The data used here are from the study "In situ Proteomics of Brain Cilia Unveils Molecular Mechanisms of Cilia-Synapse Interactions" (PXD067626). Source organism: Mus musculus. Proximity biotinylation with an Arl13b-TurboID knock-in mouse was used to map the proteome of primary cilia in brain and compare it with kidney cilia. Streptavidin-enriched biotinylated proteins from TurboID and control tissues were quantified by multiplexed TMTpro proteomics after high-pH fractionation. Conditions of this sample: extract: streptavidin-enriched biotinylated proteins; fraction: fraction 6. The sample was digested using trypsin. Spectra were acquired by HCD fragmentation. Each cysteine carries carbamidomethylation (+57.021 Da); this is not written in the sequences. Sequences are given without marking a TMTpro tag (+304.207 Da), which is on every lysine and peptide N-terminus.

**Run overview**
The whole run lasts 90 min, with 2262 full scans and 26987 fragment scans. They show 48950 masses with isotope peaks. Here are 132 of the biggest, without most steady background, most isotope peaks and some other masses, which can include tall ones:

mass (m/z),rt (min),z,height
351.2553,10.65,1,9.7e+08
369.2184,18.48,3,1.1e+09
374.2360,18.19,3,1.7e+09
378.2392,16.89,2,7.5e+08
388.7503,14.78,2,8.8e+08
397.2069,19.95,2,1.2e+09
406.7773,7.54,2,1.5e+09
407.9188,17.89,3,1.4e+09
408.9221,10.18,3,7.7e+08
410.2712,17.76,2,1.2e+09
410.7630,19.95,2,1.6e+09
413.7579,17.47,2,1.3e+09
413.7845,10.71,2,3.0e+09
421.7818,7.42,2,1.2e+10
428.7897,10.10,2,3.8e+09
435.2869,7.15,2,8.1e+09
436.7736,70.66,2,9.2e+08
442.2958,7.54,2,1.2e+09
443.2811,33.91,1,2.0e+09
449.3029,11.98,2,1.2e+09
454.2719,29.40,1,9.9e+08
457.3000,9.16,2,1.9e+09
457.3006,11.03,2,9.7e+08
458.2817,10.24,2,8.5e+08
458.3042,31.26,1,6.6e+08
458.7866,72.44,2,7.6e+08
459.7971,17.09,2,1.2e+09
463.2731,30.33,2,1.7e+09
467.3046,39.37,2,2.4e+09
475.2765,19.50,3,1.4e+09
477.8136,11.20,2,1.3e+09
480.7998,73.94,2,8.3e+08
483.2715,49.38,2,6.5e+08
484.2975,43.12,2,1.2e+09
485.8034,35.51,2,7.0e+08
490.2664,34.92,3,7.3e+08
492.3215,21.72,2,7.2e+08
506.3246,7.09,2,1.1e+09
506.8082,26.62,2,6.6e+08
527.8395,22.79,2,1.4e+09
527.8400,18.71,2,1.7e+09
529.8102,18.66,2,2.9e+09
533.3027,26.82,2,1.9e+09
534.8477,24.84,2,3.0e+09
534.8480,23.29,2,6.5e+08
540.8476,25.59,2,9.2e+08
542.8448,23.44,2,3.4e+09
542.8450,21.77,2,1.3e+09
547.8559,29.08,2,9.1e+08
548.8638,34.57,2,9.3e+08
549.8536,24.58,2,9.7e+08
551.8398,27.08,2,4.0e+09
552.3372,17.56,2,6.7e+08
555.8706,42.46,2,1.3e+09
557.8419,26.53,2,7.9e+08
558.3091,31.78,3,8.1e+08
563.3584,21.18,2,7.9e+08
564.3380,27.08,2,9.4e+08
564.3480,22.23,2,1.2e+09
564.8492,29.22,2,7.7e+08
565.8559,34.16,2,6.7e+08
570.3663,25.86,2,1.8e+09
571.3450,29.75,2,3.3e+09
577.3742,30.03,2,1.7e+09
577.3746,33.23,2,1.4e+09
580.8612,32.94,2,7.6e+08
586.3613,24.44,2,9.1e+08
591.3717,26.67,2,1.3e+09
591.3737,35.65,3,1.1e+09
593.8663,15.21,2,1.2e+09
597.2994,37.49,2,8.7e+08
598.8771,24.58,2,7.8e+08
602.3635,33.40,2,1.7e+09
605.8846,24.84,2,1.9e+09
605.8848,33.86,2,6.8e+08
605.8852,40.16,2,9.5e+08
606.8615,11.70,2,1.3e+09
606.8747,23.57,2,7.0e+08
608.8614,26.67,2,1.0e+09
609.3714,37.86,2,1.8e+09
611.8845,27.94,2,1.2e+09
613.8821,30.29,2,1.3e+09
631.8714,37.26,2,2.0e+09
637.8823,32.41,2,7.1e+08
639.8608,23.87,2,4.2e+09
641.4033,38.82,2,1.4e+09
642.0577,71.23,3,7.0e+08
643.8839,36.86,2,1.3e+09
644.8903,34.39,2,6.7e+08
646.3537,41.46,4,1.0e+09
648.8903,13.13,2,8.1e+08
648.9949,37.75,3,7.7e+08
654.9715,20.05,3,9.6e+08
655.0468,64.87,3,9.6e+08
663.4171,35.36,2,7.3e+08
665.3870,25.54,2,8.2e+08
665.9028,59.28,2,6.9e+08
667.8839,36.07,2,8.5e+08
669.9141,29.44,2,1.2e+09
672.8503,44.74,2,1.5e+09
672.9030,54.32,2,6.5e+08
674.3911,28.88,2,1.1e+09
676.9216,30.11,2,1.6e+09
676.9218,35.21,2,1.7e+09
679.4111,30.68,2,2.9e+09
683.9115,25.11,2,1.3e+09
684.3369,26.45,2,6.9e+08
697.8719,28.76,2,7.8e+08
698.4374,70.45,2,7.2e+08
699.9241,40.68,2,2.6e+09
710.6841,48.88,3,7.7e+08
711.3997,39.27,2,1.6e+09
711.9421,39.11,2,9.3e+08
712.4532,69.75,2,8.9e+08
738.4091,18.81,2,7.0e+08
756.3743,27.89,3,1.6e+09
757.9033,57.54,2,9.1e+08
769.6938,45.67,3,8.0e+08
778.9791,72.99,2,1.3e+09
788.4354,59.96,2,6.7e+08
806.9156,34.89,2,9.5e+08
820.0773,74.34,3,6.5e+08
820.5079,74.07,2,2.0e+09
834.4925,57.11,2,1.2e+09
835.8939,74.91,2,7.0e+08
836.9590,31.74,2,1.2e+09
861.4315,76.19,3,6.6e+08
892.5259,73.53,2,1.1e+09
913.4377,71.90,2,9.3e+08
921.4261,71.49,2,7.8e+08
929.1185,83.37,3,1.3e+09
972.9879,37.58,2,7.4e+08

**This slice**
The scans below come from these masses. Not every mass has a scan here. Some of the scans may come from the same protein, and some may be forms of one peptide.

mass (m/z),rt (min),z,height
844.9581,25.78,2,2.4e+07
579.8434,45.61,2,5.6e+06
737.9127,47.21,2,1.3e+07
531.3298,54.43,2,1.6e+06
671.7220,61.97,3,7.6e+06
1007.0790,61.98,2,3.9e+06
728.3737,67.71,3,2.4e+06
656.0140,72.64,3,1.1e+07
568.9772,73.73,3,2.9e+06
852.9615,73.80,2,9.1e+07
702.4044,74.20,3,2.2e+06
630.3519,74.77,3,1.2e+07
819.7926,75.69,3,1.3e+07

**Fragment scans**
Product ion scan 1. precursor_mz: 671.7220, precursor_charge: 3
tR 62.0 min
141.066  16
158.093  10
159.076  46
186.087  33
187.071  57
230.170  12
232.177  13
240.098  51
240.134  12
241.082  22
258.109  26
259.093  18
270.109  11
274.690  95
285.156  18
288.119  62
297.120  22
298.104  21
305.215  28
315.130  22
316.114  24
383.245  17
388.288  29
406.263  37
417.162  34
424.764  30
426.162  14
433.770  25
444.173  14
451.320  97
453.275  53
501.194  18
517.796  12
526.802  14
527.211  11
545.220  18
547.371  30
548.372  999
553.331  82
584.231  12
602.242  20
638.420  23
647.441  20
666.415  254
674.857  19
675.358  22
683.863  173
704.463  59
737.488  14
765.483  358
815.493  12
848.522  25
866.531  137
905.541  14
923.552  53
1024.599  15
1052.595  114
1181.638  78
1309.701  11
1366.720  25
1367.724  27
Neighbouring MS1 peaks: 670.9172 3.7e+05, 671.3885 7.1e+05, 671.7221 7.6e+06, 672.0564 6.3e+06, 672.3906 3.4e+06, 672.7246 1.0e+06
Marked peaks:
- 451.320: y1 +K
- 548.372: y2 +P
- 274.690: y2++
- 647.441: y3 +V
- 704.463: y4 +G
- 406.263: b1 +T
- 553.331: b2 +F
- 666.415: b3 +I
- 765.483: b4 +V
- 866.531: b5 +T
- 923.552: b6 +G
- 1052.595: b7 +E
- 1181.638: b8 +E
- 1309.701: b9 +Q
- 1366.720: b10 +G
- 815.493: y5-NH3
- 848.522: b5-H2O
- 905.541: b6-H2O
- 638.420: a3
- 737.488: a4
- 1024.599: a7
- 141.066: internal-TG-H2O
- 158.093: internal-QG-CO
- 159.076: internal-TG
- 186.087: internal-QG
- 187.071: internal-GE
- 240.098: internal-EQ-H2O
- 241.082: internal-EE-H2O
- 258.109: internal-EQ
- 259.093: internal-EE
- 270.109: internal-TGE-H2O
- 285.156: internal-QGV
- 288.119: internal-TGE
- 297.120: internal-EQG-H2O
- 298.104: internal-GEE-H2O
- 315.130: internal-EQG
- 316.114: internal-GEE
- 417.162: internal-TGEE
- 444.173: internal-GEEQ
- 305.215: tag ion
- 1367.724: b10 isotope
Likeliest peptide: TFIVTGEEQGVPK [near certain, 99%]
Protein: Methylmalonyl-CoA mutase, mitochondrial (Mmut, P16332)

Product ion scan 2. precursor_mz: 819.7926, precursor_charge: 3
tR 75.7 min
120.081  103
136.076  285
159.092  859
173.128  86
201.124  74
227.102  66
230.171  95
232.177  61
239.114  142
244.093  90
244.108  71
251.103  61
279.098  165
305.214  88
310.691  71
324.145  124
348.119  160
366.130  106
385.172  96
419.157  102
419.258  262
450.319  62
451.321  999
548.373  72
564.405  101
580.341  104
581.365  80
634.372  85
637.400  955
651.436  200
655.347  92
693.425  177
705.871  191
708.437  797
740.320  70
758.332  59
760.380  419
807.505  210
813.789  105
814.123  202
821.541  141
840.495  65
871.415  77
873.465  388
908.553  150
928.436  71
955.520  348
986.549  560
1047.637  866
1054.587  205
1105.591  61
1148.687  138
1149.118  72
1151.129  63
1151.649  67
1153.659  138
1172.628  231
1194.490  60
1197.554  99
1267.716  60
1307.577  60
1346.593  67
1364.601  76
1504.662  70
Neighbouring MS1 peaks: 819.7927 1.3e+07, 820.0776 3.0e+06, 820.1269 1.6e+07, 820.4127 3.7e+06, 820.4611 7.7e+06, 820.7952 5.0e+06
Marked peaks:
- 451.321: y1 +K
- 564.405: y2 +I
- 651.436: y3 +S
- 821.541: y5 +GI
- 1047.637: y7 +PE
- 1148.687: y8 +T
- 419.258: b1 +N
- 760.380: b4 +PED
- 873.465: b5 +L
- 986.549: b6 +I
- 1172.628: b7 +W
- 655.347: b8++ +H
- 705.871: b9++ +T
- 634.372: y9-H2O++
- 840.495: y12-H2O++
- 813.789: p-H2O+++
- 814.123: p-NH3+++
- 173.128: internal-IS-CO
- 201.124: internal-IS
- 227.102: internal-PE
- 239.114: internal-HT
- 324.145: internal-WH
- 385.172: internal-TPEG
- 159.092: imm(W)
- 305.214: tag ion
Likeliest peptide: NPEDLIWHTPEGISIK [near certain, 99%]
Protein: Methylmalonyl-CoA mutase, mitochondrial (Mmut, P16332)

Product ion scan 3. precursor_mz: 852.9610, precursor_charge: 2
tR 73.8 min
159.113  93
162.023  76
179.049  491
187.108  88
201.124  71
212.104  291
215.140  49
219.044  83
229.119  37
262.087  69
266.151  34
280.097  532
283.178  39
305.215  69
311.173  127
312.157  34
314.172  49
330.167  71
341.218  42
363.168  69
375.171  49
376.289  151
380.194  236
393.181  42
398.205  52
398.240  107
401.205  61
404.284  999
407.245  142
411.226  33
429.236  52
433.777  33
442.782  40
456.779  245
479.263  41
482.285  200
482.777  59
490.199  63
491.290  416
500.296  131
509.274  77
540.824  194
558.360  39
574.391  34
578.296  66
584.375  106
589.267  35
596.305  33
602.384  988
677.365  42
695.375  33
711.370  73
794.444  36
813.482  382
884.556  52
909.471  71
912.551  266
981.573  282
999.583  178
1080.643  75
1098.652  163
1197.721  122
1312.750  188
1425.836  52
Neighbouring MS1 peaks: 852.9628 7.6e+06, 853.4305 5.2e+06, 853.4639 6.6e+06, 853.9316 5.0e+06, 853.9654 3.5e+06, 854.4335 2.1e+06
Marked peaks:
- 179.049: y1 +C
- 280.097: y2 +T
- 393.181: y3 +L
- 404.284: b1 +V
- 602.384: b3 +PT
- 813.482: b5 +PN
- 912.551: b6 +V
- 999.583: b7 +S
- 1098.652: b8 +V
- 1197.721: b9 +V
- 1312.750: b10 +D
- 1425.836: b11 +L
- 262.087: y2-H2O
- 375.171: y3-H2O
- 490.199: y4-H2O
- 589.267: y5-H2O
- 584.375: b3-H2O
- 981.573: b7-H2O
- 1080.643: b8-H2O
- 376.289: a1
- 574.391: a3
- 884.556: a6
- 159.113: internal-VS-CO
- 187.108: internal-VS
- 201.124: internal-DL-CO
- 212.104: internal-PN
- 215.140: internal-LT
- 229.119: internal-DL
- 311.173: internal-PNV
- 312.157: internal-DLT-H2O
- 314.172: internal-VVD
- 330.167: internal-DLT
- 398.205: internal-PNVS
- 401.205: internal-SVVD
- 429.236: internal-VDLT
- 509.274: internal-PTPNV
- 596.305: internal-PTPNVS
- 305.215: tag ion
Likeliest peptide: VPTPNVSVVDLTC [near certain, 99%]
Protein: Glyceraldehyde-3-phosphate dehydrogenase (Gapdh, P16858) (or a close relative)

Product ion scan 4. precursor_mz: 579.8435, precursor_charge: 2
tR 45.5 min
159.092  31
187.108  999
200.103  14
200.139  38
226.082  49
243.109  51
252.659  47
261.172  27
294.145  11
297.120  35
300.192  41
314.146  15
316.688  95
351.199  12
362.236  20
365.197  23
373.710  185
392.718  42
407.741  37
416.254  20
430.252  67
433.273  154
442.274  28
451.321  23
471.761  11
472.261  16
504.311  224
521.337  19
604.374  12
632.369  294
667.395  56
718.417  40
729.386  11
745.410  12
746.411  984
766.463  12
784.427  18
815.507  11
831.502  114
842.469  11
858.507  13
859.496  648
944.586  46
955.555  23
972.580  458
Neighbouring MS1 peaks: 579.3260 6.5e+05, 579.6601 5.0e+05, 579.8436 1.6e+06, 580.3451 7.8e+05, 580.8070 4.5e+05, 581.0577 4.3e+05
Marked peaks:
- 187.108: y2 +PA
- 300.192: y3 +I
- 362.236: b1 +G
- 433.273: b2 +A
- 504.311: b3 +A
- 632.369: b4 +Q
- 746.411: b5 +N
- 859.496: b6 +I
- 972.580: b7 +I
- 729.386: b5-NH3
- 842.469: b6-NH3
- 955.555: b7-NH3
- 604.374: a4
- 718.417: a5
- 831.502: a6
- 944.586: a7
- 200.103: internal-AQ
- 243.109: internal-QN
- 314.146: internal-AQN
Likeliest peptide: GAAQNIIPA [near certain, 99%]
Protein: Glyceraldehyde-3-phosphate dehydrogenase (Gapdh, P16858)

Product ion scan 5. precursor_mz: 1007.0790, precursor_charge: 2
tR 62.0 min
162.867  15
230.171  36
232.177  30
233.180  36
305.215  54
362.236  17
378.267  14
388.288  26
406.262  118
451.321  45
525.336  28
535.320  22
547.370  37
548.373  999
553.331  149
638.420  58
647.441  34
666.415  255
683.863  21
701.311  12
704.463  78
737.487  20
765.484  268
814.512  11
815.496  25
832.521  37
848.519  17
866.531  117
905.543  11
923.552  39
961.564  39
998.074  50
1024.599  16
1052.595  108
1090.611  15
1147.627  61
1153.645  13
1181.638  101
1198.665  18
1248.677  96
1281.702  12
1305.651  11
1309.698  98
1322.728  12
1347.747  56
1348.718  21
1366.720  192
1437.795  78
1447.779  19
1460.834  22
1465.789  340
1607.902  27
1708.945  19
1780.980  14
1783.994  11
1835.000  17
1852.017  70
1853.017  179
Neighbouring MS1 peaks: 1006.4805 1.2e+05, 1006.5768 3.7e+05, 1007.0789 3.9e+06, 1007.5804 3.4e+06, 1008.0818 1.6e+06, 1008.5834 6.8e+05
Same neutral mass as scan 1, at another charge and at about the same time. The peaks in common include scan 1's b7, b8, b9, b10, y1, y2, y3 and y4.
Marked peaks:
- 451.321: y1 +K
- 548.373: y2 +P
- 647.441: y3 +V
- 704.463: y4 +G
- 832.521: y5 +Q
- 961.564: y6 +E
- 1090.611: y7 +E
- 1147.627: y8 +G
- 1248.677: y9 +T
- 1347.747: y10 +V
- 1460.834: y11 +I
- 1607.902: y12 +F
- 406.262: b1 +T
- 553.331: b2 +F
- 666.415: b3 +I
- 765.484: b4 +V
- 866.531: b5 +T
- 923.552: b6 +G
- 1052.595: b7 +E
- 1181.638: b8 +E
- 1309.698: b9 +Q
- 1366.720: b10 +G
- 1465.789: b11 +V
- 815.496: y5-NH3
- 535.320: b2-H2O
- 848.519: b5-H2O
- 905.543: b6-H2O
- 1348.718: b10-H2O
- 1447.779: b11-H2O
- 378.267: a1
- 525.336: a2
- 638.420: a3
- 737.487: a4
- 1024.599: a7
- 1153.645: a8
- 1281.702: a9
- 1437.795: a11
- 998.074: p-H2O++
- 305.215: tag ion
Likeliest peptide: TFIVTGEEQGVPK [near certain, 99%]
Protein: Methylmalonyl-CoA mutase, mitochondrial (Mmut, P16332)

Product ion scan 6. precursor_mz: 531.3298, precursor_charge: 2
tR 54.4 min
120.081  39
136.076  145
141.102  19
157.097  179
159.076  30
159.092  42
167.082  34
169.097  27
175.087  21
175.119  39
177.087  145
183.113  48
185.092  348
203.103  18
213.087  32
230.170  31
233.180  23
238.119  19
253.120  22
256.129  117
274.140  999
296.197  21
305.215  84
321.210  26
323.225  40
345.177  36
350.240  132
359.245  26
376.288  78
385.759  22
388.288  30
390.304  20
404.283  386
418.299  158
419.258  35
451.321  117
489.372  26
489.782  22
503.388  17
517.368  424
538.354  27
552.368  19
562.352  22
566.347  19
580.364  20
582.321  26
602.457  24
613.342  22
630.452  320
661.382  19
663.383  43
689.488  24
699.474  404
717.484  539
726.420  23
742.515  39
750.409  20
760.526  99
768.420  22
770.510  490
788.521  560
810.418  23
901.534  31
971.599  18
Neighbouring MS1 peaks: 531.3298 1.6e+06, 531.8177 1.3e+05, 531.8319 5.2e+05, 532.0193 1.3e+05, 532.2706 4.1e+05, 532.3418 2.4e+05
Marked peaks:
- 177.087: y2 +SA
- 274.140: y3 +P
- 345.177: y4 +A
- 404.283: b1 +V
- 517.368: b2 +I
- 630.452: b3 +I
- 717.484: b4 +S
- 788.521: b5 +A
- 159.076: y2-H2O
- 256.129: y3-H2O
- 699.474: b4-H2O
- 770.510: b5-H2O
- 376.288: a1
- 489.372: a2
- 602.457: a3
- 689.488: a4
- 760.526: a5
- 141.102: internal-AP-CO
- 157.097: internal-PS-CO
- 167.082: internal-PS-H2O
- 169.097: internal-AP
- 185.092: internal-PS
- 305.215: tag ion
Likeliest peptide: VIISAPSA [near certain, 99%]
Protein: Glyceraldehyde-3-phosphate dehydrogenase (Gapdh, P16858)

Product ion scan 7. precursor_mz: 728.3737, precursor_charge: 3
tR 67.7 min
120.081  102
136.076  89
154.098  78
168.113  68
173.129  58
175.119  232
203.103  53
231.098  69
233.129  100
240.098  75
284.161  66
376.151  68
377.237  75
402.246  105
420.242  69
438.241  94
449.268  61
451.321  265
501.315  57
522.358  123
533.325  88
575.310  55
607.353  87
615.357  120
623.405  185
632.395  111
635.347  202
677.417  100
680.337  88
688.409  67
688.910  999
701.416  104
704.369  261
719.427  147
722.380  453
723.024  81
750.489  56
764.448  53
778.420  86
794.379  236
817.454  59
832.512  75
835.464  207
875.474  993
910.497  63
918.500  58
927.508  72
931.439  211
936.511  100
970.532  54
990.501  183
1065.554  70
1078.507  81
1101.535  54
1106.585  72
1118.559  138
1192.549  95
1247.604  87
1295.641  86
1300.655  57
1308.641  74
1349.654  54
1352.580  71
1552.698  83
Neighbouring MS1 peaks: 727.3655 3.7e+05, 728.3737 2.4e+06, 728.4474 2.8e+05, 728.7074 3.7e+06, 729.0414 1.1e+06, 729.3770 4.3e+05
Marked peaks:
- 175.119: y1 +R
- 501.315: y4 +NIV
- 615.357: y5 +N
- 778.420: y6 +Y
- 875.474: y7 +P
- 438.241: y7++
- 990.501: y8 +D
- 1118.559: y9 +Q
- 1247.604: y10 +E
- 449.268: b2 +SG
- 635.347: b3 +W
- 722.380: b4 +S
- 835.464: b5 +L
- 936.511: b6 +T
- 1065.554: b7 +E
- 1308.641: b9 +QD
- 1101.535: y9-NH3
- 704.369: b4-H2O
- 817.454: b5-H2O
- 918.500: b6-H2O
- 607.353: a3
- 203.103: internal-TE-CO
- 231.098: internal-TE
- 376.151: internal-DPY
- 136.076: imm(Y)
Likeliest peptide: SGWSLTEQDPYNNIVR [near certain, 99%]
Protein: Methylmalonyl-CoA mutase, mitochondrial (Mmut, P16332)

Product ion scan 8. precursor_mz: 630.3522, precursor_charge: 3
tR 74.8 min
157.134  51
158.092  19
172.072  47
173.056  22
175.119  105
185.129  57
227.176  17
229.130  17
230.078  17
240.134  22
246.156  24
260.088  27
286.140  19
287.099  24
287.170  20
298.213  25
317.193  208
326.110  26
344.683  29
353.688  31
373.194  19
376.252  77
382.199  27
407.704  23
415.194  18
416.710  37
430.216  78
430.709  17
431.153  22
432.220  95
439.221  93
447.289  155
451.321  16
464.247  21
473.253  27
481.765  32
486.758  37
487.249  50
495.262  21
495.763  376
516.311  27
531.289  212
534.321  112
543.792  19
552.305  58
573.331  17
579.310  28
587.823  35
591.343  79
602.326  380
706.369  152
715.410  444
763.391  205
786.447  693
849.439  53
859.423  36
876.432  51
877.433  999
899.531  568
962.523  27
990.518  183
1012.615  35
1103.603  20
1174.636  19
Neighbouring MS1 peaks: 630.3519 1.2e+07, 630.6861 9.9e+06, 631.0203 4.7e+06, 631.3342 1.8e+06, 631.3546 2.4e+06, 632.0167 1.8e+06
Marked peaks:
- 175.119: y1 +R
- 246.156: y2 +A
- 317.193: y3 +A
- 432.220: y4 +D
- 531.289: y5 +V
- 602.326: y6 +A
- 715.410: y7 +L
- 786.447: y8 +A
- 899.531: y9 +L
- 1012.615: y10 +I
- 376.252: b1 +A
- 447.289: b2 +A
- 534.321: b3 +S
- 591.343: b4 +G
- 706.369: b5 +D
- 763.391: b6 +G
- 877.433: b7 +N
- 990.518: b8 +I
- 1103.603: b9 +L
- 1174.636: b10 +A
- 158.092: y1-NH3
- 229.130: y2-NH3
- 415.194: y4-NH3
- 516.311: b3-H2O
- 573.331: b4-H2O
- 859.423: b7-H2O
- 849.439: a7
- 962.523: a8
- 157.134: internal-LA-CO
- 172.072: internal-GN
- 173.056: internal-GD
- 185.129: internal-LA
- 227.176: internal-IL
- 230.078: internal-GDG
- 260.088: internal-SGD
- 286.140: internal-AVD
- 287.099: internal-DGN
- 298.213: internal-ILA
Likeliest peptide: AASGDGNILALAVDAAR [near certain, 99%]
Protein: Methylmalonyl-CoA mutase, mitochondrial (Mmut, P16332)

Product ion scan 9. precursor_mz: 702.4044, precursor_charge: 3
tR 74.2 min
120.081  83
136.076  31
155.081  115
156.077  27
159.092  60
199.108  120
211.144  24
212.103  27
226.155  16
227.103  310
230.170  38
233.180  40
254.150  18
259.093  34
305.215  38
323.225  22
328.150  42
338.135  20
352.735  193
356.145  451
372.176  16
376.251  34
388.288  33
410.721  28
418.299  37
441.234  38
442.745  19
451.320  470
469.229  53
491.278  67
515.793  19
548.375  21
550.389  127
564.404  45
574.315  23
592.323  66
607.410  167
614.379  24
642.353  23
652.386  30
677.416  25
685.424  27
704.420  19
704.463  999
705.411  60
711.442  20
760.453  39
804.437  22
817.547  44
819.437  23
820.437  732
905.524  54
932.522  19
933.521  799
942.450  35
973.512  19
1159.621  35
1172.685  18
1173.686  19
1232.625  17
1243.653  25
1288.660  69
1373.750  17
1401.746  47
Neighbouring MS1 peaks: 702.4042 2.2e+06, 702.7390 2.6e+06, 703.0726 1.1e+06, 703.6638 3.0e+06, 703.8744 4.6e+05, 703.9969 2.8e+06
Marked peaks:
- 451.320: y1 +K
- 550.389: y2 +V
- 607.410: y3 +G
- 704.463: y4 +P
- 352.735: y4++
- 817.547: y5 +L
- 1172.685: y8 +PEE
- 376.251: b1 +A
- 491.278: b2 +D
- 592.323: b3 +T
- 705.411: b4 +L
- 820.437: b5 +D
- 933.521: b6 +L
- 1159.621: b8 +PE
- 1288.660: b9 +E
- 1401.746: b10 +L
- 574.315: b3-H2O
- 677.416: a4
- 905.524: a6
- 1373.750: a10
- 155.081: internal-PG
- 199.108: internal-PE-CO
- 211.144: internal-LP
- 227.103: internal-PE
- 254.150: internal-PGV
- 259.093: internal-EE
- 338.135: internal-PEE-H2O
- 356.145: internal-PEE
- 372.176: internal-EEL
- 469.229: internal-LPEE
- 305.215: tag ion
- 1173.686: y8 isotope
Likeliest peptide: ADTLDLPEELPGVK [near certain, 99%]
Protein: Methylmalonyl-CoA mutase, mitochondrial (Mmut, P16332)

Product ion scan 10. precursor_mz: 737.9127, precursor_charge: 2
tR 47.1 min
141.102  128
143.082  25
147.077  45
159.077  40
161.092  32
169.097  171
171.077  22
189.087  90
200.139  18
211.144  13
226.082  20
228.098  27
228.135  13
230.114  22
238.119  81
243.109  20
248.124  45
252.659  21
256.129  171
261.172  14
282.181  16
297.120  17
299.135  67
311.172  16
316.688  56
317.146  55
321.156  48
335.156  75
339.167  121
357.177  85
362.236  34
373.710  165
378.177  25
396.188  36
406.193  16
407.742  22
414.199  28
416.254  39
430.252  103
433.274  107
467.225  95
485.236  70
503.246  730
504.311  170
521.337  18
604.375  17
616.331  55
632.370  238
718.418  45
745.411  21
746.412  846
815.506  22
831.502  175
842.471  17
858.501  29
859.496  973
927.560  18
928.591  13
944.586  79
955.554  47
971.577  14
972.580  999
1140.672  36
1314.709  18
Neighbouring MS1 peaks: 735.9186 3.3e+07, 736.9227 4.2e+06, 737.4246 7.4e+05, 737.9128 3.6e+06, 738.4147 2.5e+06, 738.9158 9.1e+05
Against scan 4, the neutral mass is about 316.14 Da heavier. Recurring here: scan 4's b1, b2, b3, b4, b5, b6 and b7. Shifted by that mass: that scan's y2 to 503.246 (y6 here), y3 to 616.331 (y7 here).
Marked peaks:
- 147.077: y2 +GA
- 248.124: y3 +T
- 335.156: y4 +S
- 406.193: y5 +A
- 503.246: y6 +P
- 616.331: y7 +I
- 362.236: b1 +G
- 433.274: b2 +A
- 504.311: b3 +A
- 632.370: b4 +Q
- 746.412: b5 +N
- 859.496: b6 +I
- 972.580: b7 +I
- 1140.672: b9 +PA
- 230.114: y3-H2O
- 317.146: y4-H2O
- 485.236: y6-H2O
- 842.471: b6-NH3
- 955.554: b7-NH3
- 604.375: a4
- 718.418: a5
- 831.502: a6
- 944.586: a7
- 141.102: internal-PA-CO
- 143.082: internal-AA
- 159.077: internal-AS
- 161.092: internal-ST-CO
- 169.097: internal-PA
- 171.077: internal-ST-H2O
- 189.087: internal-ST
- 200.139: internal-NI-CO
- 211.144: internal-IP
- 228.135: internal-NI
- 238.119: internal-PAS-H2O
- 243.109: internal-QN
- 256.129: internal-PAS
- 282.181: internal-IPA
- 357.177: internal-PAST
- 414.199: internal-PASTG
Likeliest peptide: GAAQNIIPASTGA [near certain, 99%]
Protein: Glyceraldehyde-3-phosphate dehydrogenase (Gapdh, P16858)

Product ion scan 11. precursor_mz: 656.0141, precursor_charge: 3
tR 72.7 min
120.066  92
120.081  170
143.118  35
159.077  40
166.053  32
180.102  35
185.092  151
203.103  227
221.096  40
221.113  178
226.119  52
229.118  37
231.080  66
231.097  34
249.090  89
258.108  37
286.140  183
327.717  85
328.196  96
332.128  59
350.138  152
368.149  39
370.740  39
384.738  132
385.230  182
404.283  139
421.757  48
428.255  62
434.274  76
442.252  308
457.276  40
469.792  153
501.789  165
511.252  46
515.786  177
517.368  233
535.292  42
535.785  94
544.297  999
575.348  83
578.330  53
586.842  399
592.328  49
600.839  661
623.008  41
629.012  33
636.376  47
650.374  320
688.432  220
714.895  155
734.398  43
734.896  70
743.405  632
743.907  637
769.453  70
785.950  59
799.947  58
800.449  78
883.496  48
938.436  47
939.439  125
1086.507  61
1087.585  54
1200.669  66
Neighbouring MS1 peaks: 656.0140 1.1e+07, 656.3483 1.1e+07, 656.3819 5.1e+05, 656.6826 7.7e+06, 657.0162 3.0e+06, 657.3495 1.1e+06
Marked peaks:
- 120.066: y1 +T
- 221.113: y2 +T
- 368.149: y3 +M(ox)
- 404.283: b1 +V
- 517.368: b2 +I
- 327.717: b3++ +H
- 769.453: b4 +D
- 385.230: b4++
- 883.496: b5 +N
- 442.252: b5++
- 515.786: b6++ +F
- 1087.585: b7 +G
- 544.297: b7++
- 1200.669: b8 +I
- 600.839: b8++
- 650.374: b9++ +V
- 714.895: b10++ +E
- 743.405: b11++ +G
- 799.947: b12++ +L
- 203.103: y2-H2O
- 350.138: y3-H2O
- 535.292: b7-H2O++
- 535.785: b7-NH3++
- 592.328: b8-NH3++
- 734.398: b11-H2O++
- 734.896: b11-NH3++
- 221.096: internal-M(ox)T-CO
- 229.118: internal-VE
- 231.080: internal-M(ox)T-H2O
- 249.090: internal-M(ox)T
- 286.140: internal-VEG
- 120.081: imm(F)
- 743.907: b11++ isotope
- 800.449: b12++ isotope
Likeliest peptide: VIHDNFGIVEGLM(ox)TT [near certain, 99%]
Protein: Glyceraldehyde-3-phosphate dehydrogenase (Gapdh, P16858)

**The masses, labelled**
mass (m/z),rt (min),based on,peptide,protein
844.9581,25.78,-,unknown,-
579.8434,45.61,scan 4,GAAQNIIPA,Gapdh
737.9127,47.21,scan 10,GAAQNIIPASTGA,Gapdh
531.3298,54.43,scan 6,VIISAPSA,Gapdh
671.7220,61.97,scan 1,TFIVTGEEQGVPK,Mmut
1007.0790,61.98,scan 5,TFIVTGEEQGVPK,Mmut
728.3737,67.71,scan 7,SGWSLTEQDPYNNIVR,Mmut
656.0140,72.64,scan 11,VIHDNFGIVEGLM(ox)TT,Gapdh
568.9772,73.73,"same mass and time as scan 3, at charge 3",VPTPNVSVVDLTC,Gapdh (or a close relative)
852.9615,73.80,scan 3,VPTPNVSVVDLTC,Gapdh (or a close relative)
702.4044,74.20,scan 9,ADTLDLPEELPGVK,Mmut
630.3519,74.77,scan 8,AASGDGNILALAVDAAR,Mmut
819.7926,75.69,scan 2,NPEDLIWHTPEGISIK,Mmut

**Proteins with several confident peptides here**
- Scans 1, 2, 5, 7, 8 and 9: 5 peptides of Methylmalonyl-CoA mutase, mitochondrial (Mmut, P16332). These scans cover residues 53-68, 74-87, 196-208, 352-367 and 539-555 of its 748 residues.
- Scans 3, 4, 6, 10 and 11: 5 peptides of Glyceraldehyde-3-phosphate dehydrogenase (Gapdh, P16858). These scans cover residues 117-124, 161-175, 199-211 and 233-245 of its 333 residues. 1 of the peptides could also come from a close relative.